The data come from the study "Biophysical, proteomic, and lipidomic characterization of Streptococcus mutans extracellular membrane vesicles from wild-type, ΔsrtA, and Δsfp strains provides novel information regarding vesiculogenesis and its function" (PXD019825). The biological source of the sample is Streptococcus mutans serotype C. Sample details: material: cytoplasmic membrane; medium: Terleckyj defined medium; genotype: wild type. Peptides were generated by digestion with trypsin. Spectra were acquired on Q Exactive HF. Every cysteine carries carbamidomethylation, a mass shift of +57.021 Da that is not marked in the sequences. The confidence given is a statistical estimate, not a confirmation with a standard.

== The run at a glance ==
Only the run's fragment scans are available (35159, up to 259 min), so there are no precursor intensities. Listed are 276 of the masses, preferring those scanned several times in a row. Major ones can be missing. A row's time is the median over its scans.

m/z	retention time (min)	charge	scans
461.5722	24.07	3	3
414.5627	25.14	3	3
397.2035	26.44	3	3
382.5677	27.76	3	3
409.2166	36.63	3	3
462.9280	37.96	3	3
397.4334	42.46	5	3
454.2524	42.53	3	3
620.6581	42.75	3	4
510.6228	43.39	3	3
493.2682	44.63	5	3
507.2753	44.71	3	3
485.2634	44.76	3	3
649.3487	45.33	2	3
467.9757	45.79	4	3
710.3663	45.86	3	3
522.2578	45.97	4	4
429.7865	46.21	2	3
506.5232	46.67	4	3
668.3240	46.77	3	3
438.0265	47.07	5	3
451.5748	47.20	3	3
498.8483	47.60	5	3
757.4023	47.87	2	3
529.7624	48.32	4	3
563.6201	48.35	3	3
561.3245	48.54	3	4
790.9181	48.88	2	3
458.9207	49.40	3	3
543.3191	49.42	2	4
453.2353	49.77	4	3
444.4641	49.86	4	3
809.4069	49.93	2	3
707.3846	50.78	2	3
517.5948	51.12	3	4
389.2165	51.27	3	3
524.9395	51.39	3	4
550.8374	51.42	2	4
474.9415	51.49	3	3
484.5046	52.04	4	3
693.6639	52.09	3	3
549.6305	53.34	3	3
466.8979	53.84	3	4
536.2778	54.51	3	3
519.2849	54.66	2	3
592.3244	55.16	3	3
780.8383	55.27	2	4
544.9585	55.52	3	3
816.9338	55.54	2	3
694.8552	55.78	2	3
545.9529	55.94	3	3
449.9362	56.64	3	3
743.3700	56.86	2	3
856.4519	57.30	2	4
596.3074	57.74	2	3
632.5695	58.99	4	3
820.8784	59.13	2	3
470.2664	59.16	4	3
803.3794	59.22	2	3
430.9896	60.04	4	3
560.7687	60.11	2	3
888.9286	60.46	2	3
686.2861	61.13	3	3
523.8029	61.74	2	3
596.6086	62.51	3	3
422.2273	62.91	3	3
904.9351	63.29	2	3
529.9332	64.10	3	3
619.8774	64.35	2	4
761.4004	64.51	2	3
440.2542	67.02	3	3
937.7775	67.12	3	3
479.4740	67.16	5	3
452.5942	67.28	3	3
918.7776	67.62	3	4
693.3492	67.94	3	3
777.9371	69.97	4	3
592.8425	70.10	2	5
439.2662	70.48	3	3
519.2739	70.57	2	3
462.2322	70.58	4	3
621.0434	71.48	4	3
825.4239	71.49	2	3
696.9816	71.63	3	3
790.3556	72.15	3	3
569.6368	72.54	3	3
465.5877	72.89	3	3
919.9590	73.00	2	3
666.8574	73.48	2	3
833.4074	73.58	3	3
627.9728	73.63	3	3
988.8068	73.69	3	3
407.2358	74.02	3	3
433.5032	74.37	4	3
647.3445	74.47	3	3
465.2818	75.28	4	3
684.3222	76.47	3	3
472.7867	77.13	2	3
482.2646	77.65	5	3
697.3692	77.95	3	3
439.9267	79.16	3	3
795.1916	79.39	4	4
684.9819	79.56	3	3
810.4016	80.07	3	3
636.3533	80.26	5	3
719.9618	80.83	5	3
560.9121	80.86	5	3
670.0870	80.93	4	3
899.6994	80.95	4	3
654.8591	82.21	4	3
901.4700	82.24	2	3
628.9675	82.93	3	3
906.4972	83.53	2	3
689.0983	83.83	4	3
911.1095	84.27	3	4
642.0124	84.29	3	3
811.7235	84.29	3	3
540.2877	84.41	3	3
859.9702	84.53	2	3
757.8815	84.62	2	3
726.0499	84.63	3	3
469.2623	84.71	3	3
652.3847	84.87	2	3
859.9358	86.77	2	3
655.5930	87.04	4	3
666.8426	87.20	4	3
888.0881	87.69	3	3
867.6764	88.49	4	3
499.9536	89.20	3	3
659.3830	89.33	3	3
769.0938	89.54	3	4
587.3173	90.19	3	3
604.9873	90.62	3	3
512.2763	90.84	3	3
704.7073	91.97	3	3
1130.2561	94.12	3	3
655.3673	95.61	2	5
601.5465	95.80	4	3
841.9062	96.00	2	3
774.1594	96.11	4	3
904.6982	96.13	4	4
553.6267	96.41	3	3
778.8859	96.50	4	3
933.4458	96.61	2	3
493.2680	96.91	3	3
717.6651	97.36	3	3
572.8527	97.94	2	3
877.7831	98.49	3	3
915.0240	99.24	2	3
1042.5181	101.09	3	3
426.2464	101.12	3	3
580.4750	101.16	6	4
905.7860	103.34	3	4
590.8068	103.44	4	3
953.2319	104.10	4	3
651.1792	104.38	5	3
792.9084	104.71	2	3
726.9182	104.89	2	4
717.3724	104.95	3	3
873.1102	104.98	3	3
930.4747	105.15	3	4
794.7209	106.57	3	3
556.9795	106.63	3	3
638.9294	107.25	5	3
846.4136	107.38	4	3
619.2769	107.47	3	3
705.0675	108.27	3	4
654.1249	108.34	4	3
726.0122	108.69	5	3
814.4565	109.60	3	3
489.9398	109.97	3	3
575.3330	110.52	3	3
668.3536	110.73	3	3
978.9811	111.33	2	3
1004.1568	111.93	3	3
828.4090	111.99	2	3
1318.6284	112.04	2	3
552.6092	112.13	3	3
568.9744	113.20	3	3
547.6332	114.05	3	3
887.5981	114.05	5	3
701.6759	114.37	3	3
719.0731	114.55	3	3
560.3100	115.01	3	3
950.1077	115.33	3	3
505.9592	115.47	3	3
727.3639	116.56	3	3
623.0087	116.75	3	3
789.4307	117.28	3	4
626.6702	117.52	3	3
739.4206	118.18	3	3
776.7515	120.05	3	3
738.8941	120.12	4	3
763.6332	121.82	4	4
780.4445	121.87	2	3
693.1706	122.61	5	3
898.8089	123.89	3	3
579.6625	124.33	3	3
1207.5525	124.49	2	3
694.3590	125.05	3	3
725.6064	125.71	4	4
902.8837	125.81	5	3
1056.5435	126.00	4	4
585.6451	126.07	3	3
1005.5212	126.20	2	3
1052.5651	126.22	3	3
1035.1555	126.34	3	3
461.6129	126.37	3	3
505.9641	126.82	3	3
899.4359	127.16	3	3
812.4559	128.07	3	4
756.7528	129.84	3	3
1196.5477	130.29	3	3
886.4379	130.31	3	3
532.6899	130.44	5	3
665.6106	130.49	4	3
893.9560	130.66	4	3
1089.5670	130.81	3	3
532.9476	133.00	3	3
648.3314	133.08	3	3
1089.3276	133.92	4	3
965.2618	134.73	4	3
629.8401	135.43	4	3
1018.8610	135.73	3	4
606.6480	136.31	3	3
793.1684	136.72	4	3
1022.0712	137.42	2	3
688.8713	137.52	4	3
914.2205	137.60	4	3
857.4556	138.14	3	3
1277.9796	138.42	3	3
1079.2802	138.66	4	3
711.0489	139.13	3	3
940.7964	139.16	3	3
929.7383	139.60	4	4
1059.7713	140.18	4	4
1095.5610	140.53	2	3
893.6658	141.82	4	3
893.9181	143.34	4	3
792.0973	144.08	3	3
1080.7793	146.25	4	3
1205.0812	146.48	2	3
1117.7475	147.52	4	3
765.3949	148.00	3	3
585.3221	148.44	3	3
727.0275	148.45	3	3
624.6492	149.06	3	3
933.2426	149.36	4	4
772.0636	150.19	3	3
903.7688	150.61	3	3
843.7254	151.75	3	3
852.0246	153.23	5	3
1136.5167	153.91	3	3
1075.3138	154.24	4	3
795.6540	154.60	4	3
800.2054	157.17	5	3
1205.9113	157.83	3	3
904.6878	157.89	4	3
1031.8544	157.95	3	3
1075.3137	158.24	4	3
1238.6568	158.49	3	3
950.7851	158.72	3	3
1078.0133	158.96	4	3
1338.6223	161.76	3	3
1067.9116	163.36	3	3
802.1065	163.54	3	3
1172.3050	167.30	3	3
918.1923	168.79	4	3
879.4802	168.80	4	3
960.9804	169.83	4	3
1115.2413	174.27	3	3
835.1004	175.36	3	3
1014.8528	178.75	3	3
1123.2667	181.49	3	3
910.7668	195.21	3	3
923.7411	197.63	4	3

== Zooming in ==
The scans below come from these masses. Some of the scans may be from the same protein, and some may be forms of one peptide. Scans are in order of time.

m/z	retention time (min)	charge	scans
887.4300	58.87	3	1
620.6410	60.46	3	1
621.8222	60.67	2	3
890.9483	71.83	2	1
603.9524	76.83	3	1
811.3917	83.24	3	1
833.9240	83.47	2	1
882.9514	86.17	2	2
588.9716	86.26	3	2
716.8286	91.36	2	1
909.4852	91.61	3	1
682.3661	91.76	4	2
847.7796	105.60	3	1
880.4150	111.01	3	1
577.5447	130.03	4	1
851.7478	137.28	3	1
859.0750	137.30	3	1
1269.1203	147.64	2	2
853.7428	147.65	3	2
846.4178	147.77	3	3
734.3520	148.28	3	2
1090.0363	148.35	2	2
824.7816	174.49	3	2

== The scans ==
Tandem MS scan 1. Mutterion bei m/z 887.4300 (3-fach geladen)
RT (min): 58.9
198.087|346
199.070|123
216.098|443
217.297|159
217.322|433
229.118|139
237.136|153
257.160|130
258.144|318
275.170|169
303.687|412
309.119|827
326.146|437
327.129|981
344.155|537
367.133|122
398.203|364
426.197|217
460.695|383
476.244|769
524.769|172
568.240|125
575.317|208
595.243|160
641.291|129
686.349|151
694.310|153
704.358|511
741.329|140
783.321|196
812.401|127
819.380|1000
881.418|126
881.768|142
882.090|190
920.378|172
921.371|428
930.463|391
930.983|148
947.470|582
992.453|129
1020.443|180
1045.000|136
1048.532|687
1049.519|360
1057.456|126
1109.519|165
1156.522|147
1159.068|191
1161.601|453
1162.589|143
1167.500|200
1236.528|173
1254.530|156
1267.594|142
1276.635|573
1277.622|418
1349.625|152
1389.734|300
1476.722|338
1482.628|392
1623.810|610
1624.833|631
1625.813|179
Interpreted peaks: y7 (819.380), b3-NH3 (327.129), y4 (476.244), y9 (1048.532), y14 (1623.810), y8 (947.470), y11 (1276.635), b3 (344.155), y6 (704.358), y10 (1161.601), b2 (216.098), b3-H2O (326.146), b8-NH3 (921.371), b13-NH3 (1482.628), y16²⁺ (930.463), b8-H2O²⁺ (460.695), b2-H2O (198.087), y2-NH3 (258.144), y12 (1389.734), b4-NH3 (426.197), y5 (575.317), b10-NH3 (1167.500), b7-H2O (783.321), y20²⁺ (1159.068), b9-NH3 (1020.443), y9²⁺ (524.769), b8-H2O (920.378), y2 (275.170), y19²⁺ (1109.519), b11-NH3 (1254.530), y6-H2O (686.349), p-NH3³⁺ (881.768), b13-H2O²⁺ (741.329), internal VE (229.118), y18²⁺ (1045.000), y2-H2O (257.160), y14²⁺ (812.401), p-H2O³⁺ (881.418), b2-NH3 (199.070), internal NDH (367.133)
Top hit: QSQVENDHVFSIDLTKDEVSNQK
ID confidence: 99%

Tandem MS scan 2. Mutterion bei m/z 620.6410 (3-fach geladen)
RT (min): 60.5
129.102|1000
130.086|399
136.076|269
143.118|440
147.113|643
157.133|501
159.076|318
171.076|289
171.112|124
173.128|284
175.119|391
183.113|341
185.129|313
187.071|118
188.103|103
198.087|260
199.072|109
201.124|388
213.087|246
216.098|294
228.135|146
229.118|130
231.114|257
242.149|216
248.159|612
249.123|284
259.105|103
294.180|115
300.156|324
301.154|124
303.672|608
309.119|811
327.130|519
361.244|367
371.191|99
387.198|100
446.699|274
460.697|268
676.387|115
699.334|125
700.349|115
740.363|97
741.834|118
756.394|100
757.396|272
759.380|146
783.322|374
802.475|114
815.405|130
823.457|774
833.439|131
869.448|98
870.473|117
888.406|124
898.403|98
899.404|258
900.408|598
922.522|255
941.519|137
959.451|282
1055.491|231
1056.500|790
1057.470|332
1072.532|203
Relative to scan 1, the neutral mass is about 800.37 Da lighter. Recurring here: that scan's b2. Moved by the same mass: scan 1's y9 to 248.159 (y2 here), y10 to 361.244 (y3 here), y14 to 823.457 (y7 here).
Interpreted peaks: y1-H2O (129.102), y7 (823.457), y1 (147.113), y2 (248.159), b3-NH3 (327.130), y1-NH3 (130.086), b7-H2O (783.322), y3 (361.244), b2 (216.098), b8-H2O²⁺ (460.697), b2-H2O (198.087), y8 (922.522), b13-NH3²⁺ (741.834), y6 (676.387), y12-H2O²⁺ (700.349), b2-NH3 (199.072), a2 (188.103)
Top hit: QSQVENDHVFSIDLTK
ID confidence: 90%

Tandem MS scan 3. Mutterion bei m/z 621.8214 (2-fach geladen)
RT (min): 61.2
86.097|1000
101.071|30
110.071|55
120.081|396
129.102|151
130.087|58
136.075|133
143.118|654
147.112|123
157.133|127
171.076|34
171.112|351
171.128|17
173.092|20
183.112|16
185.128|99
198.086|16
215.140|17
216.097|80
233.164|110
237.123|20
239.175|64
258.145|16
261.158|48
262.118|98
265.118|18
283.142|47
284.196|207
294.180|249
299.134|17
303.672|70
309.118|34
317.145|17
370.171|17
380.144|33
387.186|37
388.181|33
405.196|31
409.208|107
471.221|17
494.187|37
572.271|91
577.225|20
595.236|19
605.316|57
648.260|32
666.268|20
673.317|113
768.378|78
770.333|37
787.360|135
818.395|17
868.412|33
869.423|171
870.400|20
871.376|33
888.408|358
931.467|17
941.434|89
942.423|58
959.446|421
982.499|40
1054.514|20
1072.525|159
Interpreted peaks: immonium L/I (86.097), a2 (143.118), y8 (959.446), immonium F (120.081), y7 (888.408), b2 (171.112), y2 (294.180), b3 (284.196), y9 (1072.525), y1-H2O (129.102), y6 (787.360), immonium Y (136.075), internal LA-CO (157.133), y1 (147.112), y5 (673.317), y3 (409.208), internal LA (185.128), y4 (572.271), y8-H2O (941.434), internal TN (216.097), y8-NH3 (942.423), y1-NH3 (130.087), internal NTYD (494.187), y6-NH3 (770.333), y7-NH3 (871.376), internal TYD (380.144), internal ATNT (388.181), y7-H2O (870.400), internal AT (173.092), y9-H2O (1054.514), internal TY-CO (237.123), internal TY (265.118), internal TNT-H2O (299.134), y8-H2O²⁺ (471.221), internal TNT (317.145), internal TN-H2O (198.086)
Top hit: GILATNTYDFK
ID confidence: 99%

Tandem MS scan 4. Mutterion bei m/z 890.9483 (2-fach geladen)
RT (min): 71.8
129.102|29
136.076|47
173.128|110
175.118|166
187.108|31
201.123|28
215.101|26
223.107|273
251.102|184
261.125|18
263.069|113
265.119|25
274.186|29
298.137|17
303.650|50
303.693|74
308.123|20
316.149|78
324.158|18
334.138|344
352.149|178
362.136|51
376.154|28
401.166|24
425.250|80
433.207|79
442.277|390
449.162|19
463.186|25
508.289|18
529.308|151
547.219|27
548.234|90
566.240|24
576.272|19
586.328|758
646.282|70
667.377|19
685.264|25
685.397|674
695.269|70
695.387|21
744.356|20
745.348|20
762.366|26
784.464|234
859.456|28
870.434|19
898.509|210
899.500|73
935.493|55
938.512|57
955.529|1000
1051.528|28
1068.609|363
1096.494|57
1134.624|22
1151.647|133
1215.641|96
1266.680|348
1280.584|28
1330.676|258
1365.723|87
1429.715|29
Interpreted peaks: y10 (955.529), y6 (586.328), y7 (685.397), y4 (442.277), y11 (1068.609), y13-CH4SO (1266.680), b3-H2O (334.138), a2 (223.107), y13 (1330.676), y8 (784.464), y9 (898.509), b2 (251.102), b3 (352.149), y1 (175.118), y5 (529.308), y12-CH4SO (1151.647), internal DM(+15.99) (263.069), internal TV-CO (173.128), y12 (1215.641), b5-H2O (548.234), y4-NH3 (425.250), b4-H2O (433.207), internal TVD (316.149), b6-H2O (695.269), b10 (1096.494), internal VDM(+15.99) (362.136), immonium Y (136.076), internal VD-CO (187.108), y2 (274.186), internal DM(+15.99)L (376.154), internal TV (201.123), internal VD (215.101), b7-CH4SO (762.366), internal TVDM(+15.99) (463.186), internal YT (265.119), b5 (566.240), a3 (324.158), internal M(+15.99)L (261.125), internal TVD-H2O (298.137)
Top hit: SYTVDM(+15.99)LGNVVGSPAVR
ID confidence: 99%

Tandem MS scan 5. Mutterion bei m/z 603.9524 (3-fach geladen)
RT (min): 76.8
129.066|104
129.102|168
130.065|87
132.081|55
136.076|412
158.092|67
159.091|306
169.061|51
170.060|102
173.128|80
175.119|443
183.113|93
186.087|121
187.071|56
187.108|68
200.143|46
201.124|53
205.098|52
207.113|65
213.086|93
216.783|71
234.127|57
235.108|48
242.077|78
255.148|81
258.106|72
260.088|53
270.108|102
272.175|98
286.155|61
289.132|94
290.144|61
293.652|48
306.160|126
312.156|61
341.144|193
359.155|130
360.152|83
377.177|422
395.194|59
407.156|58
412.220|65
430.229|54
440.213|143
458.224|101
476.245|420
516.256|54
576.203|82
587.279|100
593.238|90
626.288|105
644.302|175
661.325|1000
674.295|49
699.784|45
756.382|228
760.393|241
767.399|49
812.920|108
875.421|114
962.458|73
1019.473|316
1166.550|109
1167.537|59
Interpreted peaks: y6 (661.325), y1 (175.119), y3 (377.177), y4 (476.245), y10 (1019.473), immonium W (159.091), y7 (760.393), b4-H2O (341.144), b6 (644.302), b5-H2O (440.213), b4 (359.155), internal GQ (186.087), y8 (875.421), y11 (1166.550), b6-H2O (626.288), b2 (129.066), b5 (458.224), y5-NH3 (587.279), internal TV-H2O (183.113), y3-NH3 (360.152), internal TV-CO (173.128), internal GSD-H2O (242.077), y9 (962.458), b3 (258.106), internal VS (187.108), y1-NH3 (158.092), y2 (290.144), internal VW (286.155), internal FGSD (407.156), internal GE (187.071), a5 (430.229), internal GSD (260.088), internal TV (201.124), internal FG (205.098), internal GE-H2O (169.061), y5-H2O²⁺ (293.652)
Top hit: AGETVWFGSDVGQVSDR
ID confidence: 99%

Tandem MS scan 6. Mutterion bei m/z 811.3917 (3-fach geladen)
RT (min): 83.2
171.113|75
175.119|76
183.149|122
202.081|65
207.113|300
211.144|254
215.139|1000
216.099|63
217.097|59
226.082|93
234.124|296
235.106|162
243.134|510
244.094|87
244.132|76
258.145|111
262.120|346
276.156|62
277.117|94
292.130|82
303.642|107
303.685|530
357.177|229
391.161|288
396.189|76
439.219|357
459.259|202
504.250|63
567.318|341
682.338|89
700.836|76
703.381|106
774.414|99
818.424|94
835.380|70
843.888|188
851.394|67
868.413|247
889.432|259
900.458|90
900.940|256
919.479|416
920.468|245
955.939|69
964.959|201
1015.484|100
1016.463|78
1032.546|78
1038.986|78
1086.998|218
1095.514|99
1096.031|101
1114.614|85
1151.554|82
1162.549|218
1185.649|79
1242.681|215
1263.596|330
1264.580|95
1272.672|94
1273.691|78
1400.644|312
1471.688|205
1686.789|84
Interpreted peaks: a2 (215.139), b2 (243.134), y3 (439.219), internal NF (262.120), y4 (567.318), y9 (1263.596), y10 (1400.644), internal NF-CO (234.124), internal ENF (391.161), y6 (868.413), b3 (357.177), y17-NH3²⁺ (1086.998), y8 (1162.549), y11 (1471.688), y15²⁺ (964.959), y13²⁺ (843.888), y2-H2O (258.145), y7 (1015.484), y17²⁺ (1095.514), internal FE (277.117), internal EN-H2O (226.082), y14²⁺ (900.458), y5 (682.338), internal EN (244.094), y13 (1686.789), b10-H2O (1151.554), y10²⁺ (700.836), internal TFF (396.189), y13-NH3²⁺ (835.380), y15-H2O²⁺ (955.939), y6-NH3 (851.394), internal SQ (216.099), b4 (504.250), y2 (276.156)
Top hit: LENFELSQAHTFFWDKYEK
ID confidence: 99%

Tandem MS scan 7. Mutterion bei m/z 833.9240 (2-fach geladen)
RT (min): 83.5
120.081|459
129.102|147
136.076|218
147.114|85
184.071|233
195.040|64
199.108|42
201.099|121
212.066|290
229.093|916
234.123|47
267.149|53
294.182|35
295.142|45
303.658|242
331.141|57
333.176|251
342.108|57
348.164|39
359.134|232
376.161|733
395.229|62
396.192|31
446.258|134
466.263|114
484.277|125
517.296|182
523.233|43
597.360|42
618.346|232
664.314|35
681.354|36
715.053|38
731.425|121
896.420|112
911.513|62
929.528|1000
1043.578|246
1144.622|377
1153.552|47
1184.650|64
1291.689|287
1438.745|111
Interpreted peaks: y9 (929.528), b2 (229.093), b3 (376.161), immonium F (120.081), y11 (1144.622), b2-NH3 (212.066), y12 (1291.689), y3 (333.176), y10 (1043.578), y6 (618.346), b3-NH3 (359.134), y5 (517.296), y1-H2O (129.102), y4 (446.258), internal PTLTA (484.277), y7 (731.425), a2 (201.099), y13 (1438.745), y1 (147.114), y9-H2O (911.513), internal FF-CO (267.149), internal FF (295.142), b4 (523.233), internal PTLTAI (597.360), internal PT (199.108), a3 (348.164), internal FFT (396.192)
Top hit: NNFFTNPTLTAIGEK
ID confidence: 99%

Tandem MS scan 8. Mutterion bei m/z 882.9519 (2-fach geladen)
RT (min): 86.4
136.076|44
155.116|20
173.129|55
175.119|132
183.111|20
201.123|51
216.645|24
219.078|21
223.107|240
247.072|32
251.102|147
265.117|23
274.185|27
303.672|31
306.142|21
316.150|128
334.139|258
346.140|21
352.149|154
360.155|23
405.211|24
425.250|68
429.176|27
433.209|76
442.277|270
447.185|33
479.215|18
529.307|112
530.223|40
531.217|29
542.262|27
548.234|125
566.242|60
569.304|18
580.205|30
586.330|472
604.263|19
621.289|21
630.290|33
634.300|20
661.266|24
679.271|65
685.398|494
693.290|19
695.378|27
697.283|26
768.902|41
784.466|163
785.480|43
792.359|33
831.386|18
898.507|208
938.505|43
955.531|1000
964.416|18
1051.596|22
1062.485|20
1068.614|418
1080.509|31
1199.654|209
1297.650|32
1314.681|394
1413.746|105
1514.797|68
Against scan 4, the neutral mass is about 15.99 Da lighter. Shared peaks include scan 4's y4, y5, y6, y7, y8, y9, y10 and y11. Moved by the same mass: that scan's b10 to 1080.509, y12 to 1199.654, y13 to 1314.681.
Interpreted peaks: y10 (955.531), y7 (685.398), y6 (586.330), y11 (1068.614), y13 (1314.681), y4 (442.277), b3-H2O (334.139), a2 (223.107), y12 (1199.654), y9 (898.507), y8 (784.466), b3 (352.149), b2 (251.102), y1 (175.119), internal TVD (316.150), b5-H2O (548.234), y5 (529.307), y14 (1413.746), b4-H2O (433.209), y4-NH3 (425.250), y15 (1514.797), b6-H2O (679.271), b5 (566.242), internal TV-CO (173.129), internal TV (201.123), immonium Y (136.076), y10-NH3 (938.505), b7-H2O (792.359), internal DM (247.072), y13-NH3 (1297.650), b10 (1080.509), y2 (274.185), b6 (697.283), internal YT (265.117), internal DML (360.155), y11-NH3 (1051.596), internal DM-CO (219.078), internal VDM (346.140), internal TV-H2O (183.111), b10-H2O (1062.485), internal YTVD (479.215), y6-NH3 (569.304)
Top hit: SYTVDMLGNVVGSPAVR
ID confidence: 99%

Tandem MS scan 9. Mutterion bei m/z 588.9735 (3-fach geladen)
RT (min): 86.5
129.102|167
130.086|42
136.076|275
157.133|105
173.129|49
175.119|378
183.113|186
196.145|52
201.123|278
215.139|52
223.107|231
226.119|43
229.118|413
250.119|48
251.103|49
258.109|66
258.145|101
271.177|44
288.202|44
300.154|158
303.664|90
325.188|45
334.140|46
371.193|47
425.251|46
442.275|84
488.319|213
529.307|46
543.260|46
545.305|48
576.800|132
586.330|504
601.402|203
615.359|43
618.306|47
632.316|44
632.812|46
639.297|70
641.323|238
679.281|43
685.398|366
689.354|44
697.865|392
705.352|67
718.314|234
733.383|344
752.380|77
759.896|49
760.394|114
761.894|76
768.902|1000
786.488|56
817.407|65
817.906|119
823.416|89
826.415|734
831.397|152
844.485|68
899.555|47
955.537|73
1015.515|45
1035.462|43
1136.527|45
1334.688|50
The same neutral mass as scan 8, at another charge and at about the same time. Shared peaks include that scan's b2, y1, y4, y5, y6, y7 and y10.
Interpreted peaks: y6 (586.330), y1 (175.119), y7 (685.398), immonium Y (136.076), a2 (223.107), y4 (442.275), y10 (955.537), b2 (251.103), b3-H2O (334.140), y4-NH3 (425.251), y5 (529.307), b6-H2O (679.281)
Top hit: SYTVDMLGNVVGSPAVR
ID confidence: 90%

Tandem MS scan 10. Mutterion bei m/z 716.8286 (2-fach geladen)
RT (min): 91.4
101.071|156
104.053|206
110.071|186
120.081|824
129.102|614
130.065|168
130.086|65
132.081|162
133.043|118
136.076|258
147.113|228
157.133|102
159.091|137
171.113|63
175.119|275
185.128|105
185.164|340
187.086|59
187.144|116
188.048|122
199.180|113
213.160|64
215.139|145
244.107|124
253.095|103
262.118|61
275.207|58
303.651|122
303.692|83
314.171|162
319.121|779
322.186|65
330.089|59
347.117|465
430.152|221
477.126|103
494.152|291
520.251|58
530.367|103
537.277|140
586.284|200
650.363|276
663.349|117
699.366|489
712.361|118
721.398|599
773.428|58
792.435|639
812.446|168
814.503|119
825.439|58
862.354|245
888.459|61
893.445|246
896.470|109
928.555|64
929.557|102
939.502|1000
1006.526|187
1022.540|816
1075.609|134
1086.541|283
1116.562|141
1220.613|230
Interpreted peaks: y8 (939.502), immonium F (120.081), y9-CH4SO (1022.540), a2 (319.121), y7 (792.435), y6 (721.398), b2 (347.117), b3 (494.152), y9 (1086.541), y5 (650.363), y1 (175.119), b3-CH4SO (430.152), immonium M (104.053), y4 (537.277), immonium W (159.091), a1 (133.043), internal AL (185.128), internal AL-CO (157.133), y2 (322.186), y4-NH3 (520.251)
Top hit: CWM(+15.99)FAALNTFR
ID confidence: 99%
Further peaks fit a co-eluting peptide: KGSSPELIQMFNNGLAALKK, 3+, precursor 716.06. Ions: y1 (147.113), y2 (275.207), y5 (530.367), b6 (586.284), b7 (699.366), b8 (812.446), y9 (928.555)

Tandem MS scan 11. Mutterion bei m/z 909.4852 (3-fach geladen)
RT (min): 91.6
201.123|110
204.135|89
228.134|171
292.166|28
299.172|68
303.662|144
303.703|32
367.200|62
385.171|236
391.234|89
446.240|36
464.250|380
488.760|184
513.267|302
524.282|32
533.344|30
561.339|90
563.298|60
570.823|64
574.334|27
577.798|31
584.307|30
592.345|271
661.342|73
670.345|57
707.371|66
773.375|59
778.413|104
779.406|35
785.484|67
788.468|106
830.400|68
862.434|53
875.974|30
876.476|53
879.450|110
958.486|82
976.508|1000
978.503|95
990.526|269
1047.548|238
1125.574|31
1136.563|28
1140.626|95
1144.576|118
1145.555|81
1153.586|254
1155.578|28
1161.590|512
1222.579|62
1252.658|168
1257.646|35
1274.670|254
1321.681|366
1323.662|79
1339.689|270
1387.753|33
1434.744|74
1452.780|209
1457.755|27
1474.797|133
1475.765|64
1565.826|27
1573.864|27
Interpreted peaks: y9 (976.508), y11 (1161.590), y4 (464.250), b12-H2O (1321.681), internal PTADK (513.267), y5 (592.345), b12 (1339.689), b9 (990.526), y12 (1274.670), b10 (1153.586), y10 (1047.548), internal PTAD (385.171), b13 (1452.780), y9²⁺ (488.760), internal LN (228.134), b11 (1252.658), y14 (1474.797), y11-NH3 (1144.576), internal LS (201.123), y8 (879.450), b7 (788.468), y7 (778.413), b5 (561.339), y2 (204.135), b3 (391.234), y9-H2O (958.486), b13-H2O (1434.744), b12-H2O²⁺ (661.342), internal INA (299.172), y6 (707.371), y3 (367.200), b12²⁺ (670.345), b16²⁺ M+1 (876.476), y8-NH3 (862.434), y4-H2O (446.240), y12-NH3 (1257.646), y22³⁺ (779.406), y13 (1387.753), y10²⁺ (524.282), a5 (533.344), b16²⁺ (875.974), b2 (292.166), b10-NH3 (1136.563), y14-NH3 (1457.755), y15 (1573.864)
Top hit: KYVGLNLSDYVSIINAPTADKPYGK
ID confidence: 99%

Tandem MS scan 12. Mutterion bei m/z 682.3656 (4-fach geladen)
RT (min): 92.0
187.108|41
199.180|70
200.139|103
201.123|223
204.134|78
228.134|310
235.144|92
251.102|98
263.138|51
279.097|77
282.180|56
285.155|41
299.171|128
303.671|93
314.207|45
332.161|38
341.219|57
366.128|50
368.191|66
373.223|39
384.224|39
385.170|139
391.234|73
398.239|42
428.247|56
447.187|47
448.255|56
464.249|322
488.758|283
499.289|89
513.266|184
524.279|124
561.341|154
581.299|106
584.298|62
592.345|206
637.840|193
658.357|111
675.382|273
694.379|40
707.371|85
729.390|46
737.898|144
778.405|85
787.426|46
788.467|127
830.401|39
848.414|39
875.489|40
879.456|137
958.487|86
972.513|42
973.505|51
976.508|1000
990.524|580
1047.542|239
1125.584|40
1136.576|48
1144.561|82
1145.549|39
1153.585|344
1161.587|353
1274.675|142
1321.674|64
The same neutral mass as scan 11, at another charge and at about the same time. Shared peaks include that scan's y7, y8, y9, y9²⁺, y10, y10²⁺, y11 and y12.
Interpreted peaks: y9 (976.508), b9 (990.524), y11 (1161.587), b10 (1153.585), y4 (464.249), internal LN (228.134), y9²⁺ (488.758), b6 (675.382), y10 (1047.542), internal LS (201.123), y5 (592.345), y12²⁺ (637.840), internal PTADK (513.266), b5 (561.341), y14²⁺ (737.898), y12 (1274.675), internal PTAD (385.170), y8 (879.456), internal INA (299.171), b7 (788.467), y10²⁺ (524.279), b6-NH3 (658.357), y11²⁺ (581.299), internal LN-CO (200.139), internal DY-CO (251.102), internal YV-CO (235.144), y6 (707.371), y7 (778.405), y11-NH3 (1144.561), y2 (204.134), internal DY (279.097), b3 (391.234), b12-H2O (1321.674), internal LNL (341.219), b4 (448.255), internal LNLS (428.247), b9-NH3 (973.505), internal YV (263.138), internal SDY (366.128), y15²⁺ (787.426), y14-NH3²⁺ (729.390), internal SII (314.207), b9-H2O (972.513), internal GLNL (398.239), internal GLN (285.155), y2-NH3 (187.108), y13²⁺ (694.379), internal VGLN (384.224), b3-H2O (373.223)
Top hit: KYVGLNLSDYVSIINAPTADKPYGK
ID confidence: 99%

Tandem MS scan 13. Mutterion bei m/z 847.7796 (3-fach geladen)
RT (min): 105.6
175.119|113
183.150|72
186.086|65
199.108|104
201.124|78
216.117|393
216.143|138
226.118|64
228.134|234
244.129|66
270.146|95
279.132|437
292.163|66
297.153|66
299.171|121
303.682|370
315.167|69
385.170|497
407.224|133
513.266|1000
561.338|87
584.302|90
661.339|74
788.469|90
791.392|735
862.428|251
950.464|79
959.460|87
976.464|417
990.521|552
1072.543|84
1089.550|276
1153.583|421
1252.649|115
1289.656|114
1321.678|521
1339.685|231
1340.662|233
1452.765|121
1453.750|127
Compared with scan 12, the neutral mass is about 185.12 Da lighter. The peaks in common include scan 12's b5, b7, b9 and b10. Shifted by that mass: scan 12's y4 to 279.132 (y2 here), y5 to 407.224 (y3 here), y9 to 791.392 (y7 here), y10 to 862.428 (y8 here), y11 to 976.464 (y9 here).
Interpreted peaks: internal PTADK (513.266), y7 (791.392), b9 (990.521), b12-H2O (1321.678), internal PTAD (385.170), y2 (279.132), b10 (1153.583), y9 (976.464), b4-NH3²⁺ (216.117), y10 (1089.550), y8 (862.428), internal LN (228.134), b12 (1339.685), y3 (407.224), internal INA (299.171), b13 (1452.765), b11 (1252.649), y12 (1289.656), internal PT (199.108), b7 (788.469), b5 (561.338), internal LS (201.124), b12-H2O²⁺ (661.339), internal NLS (315.167), internal DK (244.129), b2 (292.163), y5²⁺ (297.153), internal NA (186.086)
Top hit: KYVGLNLSDYVSIINAPTADKPY
ID confidence: 99%

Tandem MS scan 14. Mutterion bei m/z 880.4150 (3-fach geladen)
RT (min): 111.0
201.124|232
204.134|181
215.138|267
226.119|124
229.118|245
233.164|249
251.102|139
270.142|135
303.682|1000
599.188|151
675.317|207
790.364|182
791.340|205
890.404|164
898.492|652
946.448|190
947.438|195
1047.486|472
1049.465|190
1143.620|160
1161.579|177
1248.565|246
Interpreted peaks: b11 (1248.565), b2 (229.118), a2 (201.124), y7 (791.340), y9 (947.438), b7-H2O (790.364), y2 (204.134), y11 (1161.579), y8 (890.404)
Top hit: LDYSESLMTHAMVLTGVDLDEN(+0.98)GK
ID confidence: 50%
Alternatives: LDYSESLMTHAMVLTGVDLDENGK via the M+1 peak [25%]; another sequence or form [25%]
A deamidated peptide is hard to tell from a heavier isotope of the unmodified one.

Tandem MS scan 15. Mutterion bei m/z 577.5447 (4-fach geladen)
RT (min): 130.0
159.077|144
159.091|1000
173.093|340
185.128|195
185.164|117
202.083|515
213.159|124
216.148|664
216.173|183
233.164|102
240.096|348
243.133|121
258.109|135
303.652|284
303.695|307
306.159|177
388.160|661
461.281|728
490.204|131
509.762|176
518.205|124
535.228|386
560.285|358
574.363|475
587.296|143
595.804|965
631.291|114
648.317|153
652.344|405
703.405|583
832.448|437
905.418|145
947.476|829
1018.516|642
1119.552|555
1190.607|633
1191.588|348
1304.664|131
Interpreted peaks: immonium W (159.091), y11²⁺ (595.804), y8 (947.476), y4 (461.281), b3 (388.160), y9 (1018.516), y11 (1190.607), y6 (703.405), y10 (1119.552), b2 (202.083), y5 (574.363), y7 (832.448), y12²⁺ (652.344), b4 (535.228), y10²⁺ (560.285), internal EQ-H2O (240.096), internal AT (173.093), internal IA (185.128), y9²⁺ (509.762), b5 (648.317), b7 (905.418), internal AS (159.077), y11-NH3²⁺ (587.296), internal EQ (258.109), internal VI (213.159), b4-NH3 (518.205), internal LE (243.133), internal VI-CO (185.164), b5-NH3 (631.291)
Top hit: SNWFLEQVIATADEELASRK
ID confidence: 99%

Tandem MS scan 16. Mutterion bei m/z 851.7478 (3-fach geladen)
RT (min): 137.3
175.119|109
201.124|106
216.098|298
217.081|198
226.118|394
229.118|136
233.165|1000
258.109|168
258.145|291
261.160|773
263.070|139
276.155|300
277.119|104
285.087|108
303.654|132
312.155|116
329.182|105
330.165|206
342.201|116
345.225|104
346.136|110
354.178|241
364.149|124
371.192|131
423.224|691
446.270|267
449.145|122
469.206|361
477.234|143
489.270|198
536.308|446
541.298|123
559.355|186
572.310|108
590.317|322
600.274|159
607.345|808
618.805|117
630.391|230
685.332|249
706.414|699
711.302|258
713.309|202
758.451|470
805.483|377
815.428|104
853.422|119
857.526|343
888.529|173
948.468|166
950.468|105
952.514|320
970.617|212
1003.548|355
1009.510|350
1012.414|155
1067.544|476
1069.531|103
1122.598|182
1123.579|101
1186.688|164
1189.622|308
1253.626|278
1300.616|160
Interpreted peaks: a2 (233.165), y5 (607.345), b2 (261.160), y6 (706.414), y3 (423.224), y9 (1067.544), y4 (536.308), internal PQ (226.118), y7 (805.483), internal PQQD (469.206), y9-CH4SO (1003.548), b5 (590.317), y8 (952.514), y10-CH4SO (1189.622), y2 (276.155), y2-H2O (258.145), y10 (1253.626), internal PQQ (354.178), internal LDT (330.165), b4 (489.270), internal DT (217.081), b12 (1300.616), internal DM(+15.99) (263.070), internal LD (229.118), internal WDM(+15.99) (449.145), y10-NH3²⁺ (618.805), internal LLD (342.201), internal LDT-H2O (312.155), b5-H2O (572.310), internal LD-CO (201.124), internal FE (277.119), b7 (815.428)
Top hit: FLLDTPQQDGGQWDM(+15.99)VVALFEK
ID confidence: 99%

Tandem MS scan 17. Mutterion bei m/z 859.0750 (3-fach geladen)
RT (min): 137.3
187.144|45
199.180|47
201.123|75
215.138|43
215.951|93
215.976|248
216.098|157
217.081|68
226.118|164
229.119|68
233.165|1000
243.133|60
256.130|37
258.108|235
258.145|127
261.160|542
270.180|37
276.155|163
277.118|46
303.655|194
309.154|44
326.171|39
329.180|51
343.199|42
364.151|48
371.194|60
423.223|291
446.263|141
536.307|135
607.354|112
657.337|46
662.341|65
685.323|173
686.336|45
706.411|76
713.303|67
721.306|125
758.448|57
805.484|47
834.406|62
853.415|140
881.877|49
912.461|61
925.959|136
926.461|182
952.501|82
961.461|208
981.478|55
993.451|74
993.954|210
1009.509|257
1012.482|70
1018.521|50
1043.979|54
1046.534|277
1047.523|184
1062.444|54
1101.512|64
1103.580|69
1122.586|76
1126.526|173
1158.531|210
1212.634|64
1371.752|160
Compared with scan 16, this peptide measures about 21.98 Da heavier. Recurring here: scan 16's b2, y2, y3, y4, y6 and y7.
Interpreted peaks: a2 (233.165), b2 (261.160), y3 (423.223), y17-CH4SO²⁺ (961.461), b8-NH3 (926.461), y2 (276.155), y4 (536.307), y2-H2O (258.145), y6 (706.411), y17²⁺ (993.451), y18²⁺ (1043.979), y7 (805.484), internal VVA (270.180)
Top hit: FLLDTPQQDGGQWDM(+15.99)VVALFEK with a sodium ion in place of a proton (+21.982 Da); the site is not settled
ID confidence: 90%

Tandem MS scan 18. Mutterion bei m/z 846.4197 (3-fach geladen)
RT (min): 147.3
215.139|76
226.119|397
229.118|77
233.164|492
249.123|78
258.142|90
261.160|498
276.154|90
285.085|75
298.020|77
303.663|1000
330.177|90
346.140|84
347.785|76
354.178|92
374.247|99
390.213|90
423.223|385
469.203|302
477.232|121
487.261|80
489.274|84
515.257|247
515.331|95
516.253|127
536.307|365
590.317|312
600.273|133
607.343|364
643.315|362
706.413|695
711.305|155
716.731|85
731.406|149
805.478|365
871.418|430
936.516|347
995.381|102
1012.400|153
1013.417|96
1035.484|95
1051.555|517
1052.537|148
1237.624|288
Relative to scan 16, this peptide measures about 15.98 Da lighter. The peaks in common include that scan's b4, b5, y2, y3, y4, y5, y6 and y7. Shifted by that mass: scan 16's y8 to 936.516, y9 to 1051.555, y10 to 1237.624.
Interpreted peaks: y6 (706.413), y9 (1051.555), b2 (261.160), a2 (233.164), internal PQ (226.119), y3 (423.223), y7 (805.478), y4 (536.307), y5 (607.343), y8 (936.516), b5 (590.317), internal PQQD (469.203), y10 (1237.624), b3 (374.247), internal PQQ (354.178), y2 (276.154), y2-H2O (258.142), internal DMV (346.140), b4 (489.274), internal LD (229.118)
Top hit: FLLDTPQQDGGQWDMVVALFEK
ID confidence: 99%

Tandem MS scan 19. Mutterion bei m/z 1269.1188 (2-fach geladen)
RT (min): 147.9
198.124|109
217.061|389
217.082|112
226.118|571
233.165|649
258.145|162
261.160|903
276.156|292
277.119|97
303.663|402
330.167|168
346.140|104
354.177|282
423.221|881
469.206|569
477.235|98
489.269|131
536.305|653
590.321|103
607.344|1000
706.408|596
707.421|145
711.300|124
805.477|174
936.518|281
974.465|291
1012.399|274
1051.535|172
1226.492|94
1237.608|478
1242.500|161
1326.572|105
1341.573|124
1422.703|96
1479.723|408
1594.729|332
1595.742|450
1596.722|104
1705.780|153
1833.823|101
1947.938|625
The same neutral mass as scan 18, at another charge. Recurring here: that scan's y3, y4, y5, y6, y7, y8, y9 and y10.
Interpreted peaks: y5 (607.344), b2 (261.160), y3 (423.221), y4 (536.305), a2 (233.165), y17 (1947.938), y6 (706.408), internal PQ (226.118), y10 (1237.608), y14 M+1 (1595.742), y13 (1479.723), y14 (1594.729), y2 (276.156), y17²⁺ (974.465), internal PQQ (354.177), y8 (936.518), y7 (805.477), y9 (1051.535), internal LDT (330.167), y2-H2O (258.145), y15-NH3 (1705.780), b4 (489.269), internal DT (217.082), internal PQ-CO (198.124), internal DMV (346.140), b5 (590.321), y16-NH3 (1833.823), internal FE (277.119), y12 (1422.703)
Top hit: FLLDTPQQDGGQWDMVVALFEK
ID confidence: 99%

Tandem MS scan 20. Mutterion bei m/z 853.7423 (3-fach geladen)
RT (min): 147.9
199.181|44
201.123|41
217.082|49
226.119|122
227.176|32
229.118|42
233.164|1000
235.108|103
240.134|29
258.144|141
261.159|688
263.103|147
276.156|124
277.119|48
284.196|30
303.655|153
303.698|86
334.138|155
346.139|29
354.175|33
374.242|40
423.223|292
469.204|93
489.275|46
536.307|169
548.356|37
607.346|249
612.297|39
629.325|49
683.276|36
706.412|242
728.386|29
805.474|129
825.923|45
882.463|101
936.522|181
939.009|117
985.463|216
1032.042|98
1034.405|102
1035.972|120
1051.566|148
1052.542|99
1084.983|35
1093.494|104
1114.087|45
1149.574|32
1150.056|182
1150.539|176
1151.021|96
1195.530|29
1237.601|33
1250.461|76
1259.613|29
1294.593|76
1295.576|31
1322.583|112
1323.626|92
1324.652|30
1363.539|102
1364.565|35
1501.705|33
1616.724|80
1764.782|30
Against scan 17, the neutral mass is about 16.00 Da lighter. Recurring here: that scan's b2, y2, y3, y4, y6 and y7. Moved by the same mass, divided by the ion's charge: scan 17's y17²⁺ to 985.463, y18²⁺ to 1035.972.
Interpreted peaks: a2 (233.164), b2 (261.159), y3 (423.223), y5 (607.346), y6 (706.412), y17²⁺ (985.463), y8 (936.522), y4 (536.307), y2-H2O (258.144), y7 (805.474), y2 (276.156), internal PQ (226.119), y18²⁺ (1035.972), y19²⁺ (1093.494), internal PQQD (469.204), y14 (1616.724), internal DT (217.082), internal FE (277.119), b4 (489.275), internal LL-CO (199.181), internal LD (229.118), internal LD-CO (201.123), b3 (374.242), y19-NH3²⁺ (1084.983), internal PQQ (354.175), y13 (1501.705), internal LL (227.176), internal VAL (284.196), y10 (1259.613)
Top hit: FLLDTPQQDGGQWDMVVALFEK + a sodium ion in place of a proton (+21.982 Da) (site open)
ID confidence: 90%

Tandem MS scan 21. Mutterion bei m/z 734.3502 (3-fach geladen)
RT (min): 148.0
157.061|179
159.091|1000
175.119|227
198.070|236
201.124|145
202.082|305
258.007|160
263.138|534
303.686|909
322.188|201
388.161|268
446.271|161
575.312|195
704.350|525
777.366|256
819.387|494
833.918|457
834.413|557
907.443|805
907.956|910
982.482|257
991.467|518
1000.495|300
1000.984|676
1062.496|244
Interpreted peaks: immonium W (159.091), y16²⁺ (907.443), y15²⁺ M+1 (834.413), y6 (704.350), y9 (991.467), y7 (819.387), y15²⁺ (833.918), b2 (202.082), y17²⁺ (1000.495), b3 (388.161), y14²⁺ (777.366), y10 (1062.496), y1 (175.119), y5 (575.312), y4 (446.271)
Top hit: SNWFLEQVIATADEELASR, carrying a sodium ion in place of a proton (+21.982 Da) at an undetermined site
ID confidence: 90%

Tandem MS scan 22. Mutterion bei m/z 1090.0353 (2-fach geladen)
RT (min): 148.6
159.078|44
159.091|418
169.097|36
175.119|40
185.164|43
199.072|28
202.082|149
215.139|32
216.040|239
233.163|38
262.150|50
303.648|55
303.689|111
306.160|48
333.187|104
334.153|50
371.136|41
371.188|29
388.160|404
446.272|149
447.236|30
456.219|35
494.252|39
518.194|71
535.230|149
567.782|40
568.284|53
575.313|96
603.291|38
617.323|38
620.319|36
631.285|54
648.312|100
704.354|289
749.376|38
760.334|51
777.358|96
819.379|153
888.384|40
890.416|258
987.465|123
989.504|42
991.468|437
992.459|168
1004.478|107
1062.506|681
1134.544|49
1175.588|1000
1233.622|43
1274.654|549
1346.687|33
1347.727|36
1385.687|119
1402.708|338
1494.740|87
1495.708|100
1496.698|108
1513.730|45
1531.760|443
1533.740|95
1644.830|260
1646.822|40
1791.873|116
Relative to scan 21, this peptide measures about 21.97 Da lighter. Shared peaks include that scan's b3, y1, y4, y5, y6, y7, y9 and y10. Moved by the same mass, divided by the ion's charge: that scan's y17²⁺ to 989.504.
Interpreted peaks: y11 (1175.588), y10 (1062.506), y12 (1274.654), y14 (1531.760), y9 (991.468), immonium W (159.091), b3 (388.160), y13 (1402.708), y6 (704.354), y15 (1644.830), y8 (890.416), y7 (819.379), b2 (202.082), y4 (446.272), b4 (535.230), b8-NH3 (987.465), y13-NH3 (1385.687), b8 (1004.478), y3 (333.187), b5 (648.312), b6 (777.358), y5 (575.313), b5-NH3 (631.285), b6-NH3 (760.334), y2 (262.150), internal WF (334.153), internal WF-CO (306.160), y14-H2O (1513.730), y17²⁺ (989.504), b3-NH3 (371.136), b7-NH3 (888.384), y1 (175.119), a5 (620.319), internal WFL (447.236)
Top hit: SNWFLEQVIATADEELASR
ID confidence: 99%

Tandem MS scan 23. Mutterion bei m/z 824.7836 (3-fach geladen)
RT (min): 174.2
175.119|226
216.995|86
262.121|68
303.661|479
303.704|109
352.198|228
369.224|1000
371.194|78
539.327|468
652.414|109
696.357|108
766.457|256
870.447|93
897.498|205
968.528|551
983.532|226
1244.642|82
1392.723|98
Interpreted peaks: y3 (369.224), y9 (968.528), y5 (539.327), y7 (766.457), y3-NH3 (352.198), y1 (175.119), b8 (983.532), y8 (897.498), y6 (652.414), b11²⁺ (696.357), b7 (870.447), b10 (1244.642)
Top hit: KEELLQEIFNFLAMNLGLPPR
ID confidence: 99%

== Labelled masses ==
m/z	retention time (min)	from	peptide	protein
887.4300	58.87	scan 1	QSQVENDHVFSIDLTKDEVSNQK	pepC
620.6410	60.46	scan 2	QSQVENDHVFSIDLTK	pepC
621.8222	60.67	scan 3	GILATNTYDFK	pepC
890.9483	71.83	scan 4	SYTVDM(+15.99)LGNVVGSPAVR	pepC
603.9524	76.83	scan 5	AGETVWFGSDVGQVSDR	pepC
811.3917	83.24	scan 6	LENFELSQAHTFFWDKYEK	pepC
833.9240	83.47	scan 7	NNFFTNPTLTAIGEK	a variant or close relative of Aldo/keto reductase (A0AAX1K4W7)
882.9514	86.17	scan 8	SYTVDMLGNVVGSPAVR	pepC
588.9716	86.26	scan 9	SYTVDMLGNVVGSPAVR	pepC
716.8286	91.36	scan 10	CWM(+15.99)FAALNTFR	pepC
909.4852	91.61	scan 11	KYVGLNLSDYVSIINAPTADKPYGK	pepC
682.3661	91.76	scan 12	KYVGLNLSDYVSIINAPTADKPYGK	pepC
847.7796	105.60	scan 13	KYVGLNLSDYVSIINAPTADKPY	pepC
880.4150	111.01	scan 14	LDYSESLMTHAMVLTGVDLDEN(+0.98)GK (uncertain)	pepC, if the peptide is right
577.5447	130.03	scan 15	SNWFLEQVIATADEELASRK	pepC
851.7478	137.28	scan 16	FLLDTPQQDGGQWDM(+15.99)VVALFEK	pepC
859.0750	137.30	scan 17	FLLDTPQQDGGQWDM(+15.99)VVALFEK with a sodium ion in place of a proton (+21.982 Da) (unlocalised)	pepC
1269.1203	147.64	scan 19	FLLDTPQQDGGQWDMVVALFEK	pepC
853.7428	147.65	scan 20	FLLDTPQQDGGQWDMVVALFEK and a sodium ion in place of a proton (+21.982 Da), position not fixed by the fragments	pepC
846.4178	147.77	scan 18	FLLDTPQQDGGQWDMVVALFEK	pepC
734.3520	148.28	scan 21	SNWFLEQVIATADEELASR, carrying a sodium ion in place of a proton (+21.982 Da) at an undetermined site	pepC
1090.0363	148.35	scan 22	SNWFLEQVIATADEELASR	pepC
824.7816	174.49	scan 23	KEELLQEIFNFLAMNLGLPPR	pepC

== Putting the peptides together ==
- Scans 1, 2, 3, 4, 5, 6, 8, 9, 10, 11, 12, 13, 15, 16, 17, 18, 19, 20, 21, 22 and 23: 13 peptides of Aminopeptidase (pepC, Q8DVL5). These scans cover residues 42-64, 69-79, 88-126, 129-150, 203-223, 250-291, 310-326 and 329-339 of its 444 residues. Scan 14 may belong here too.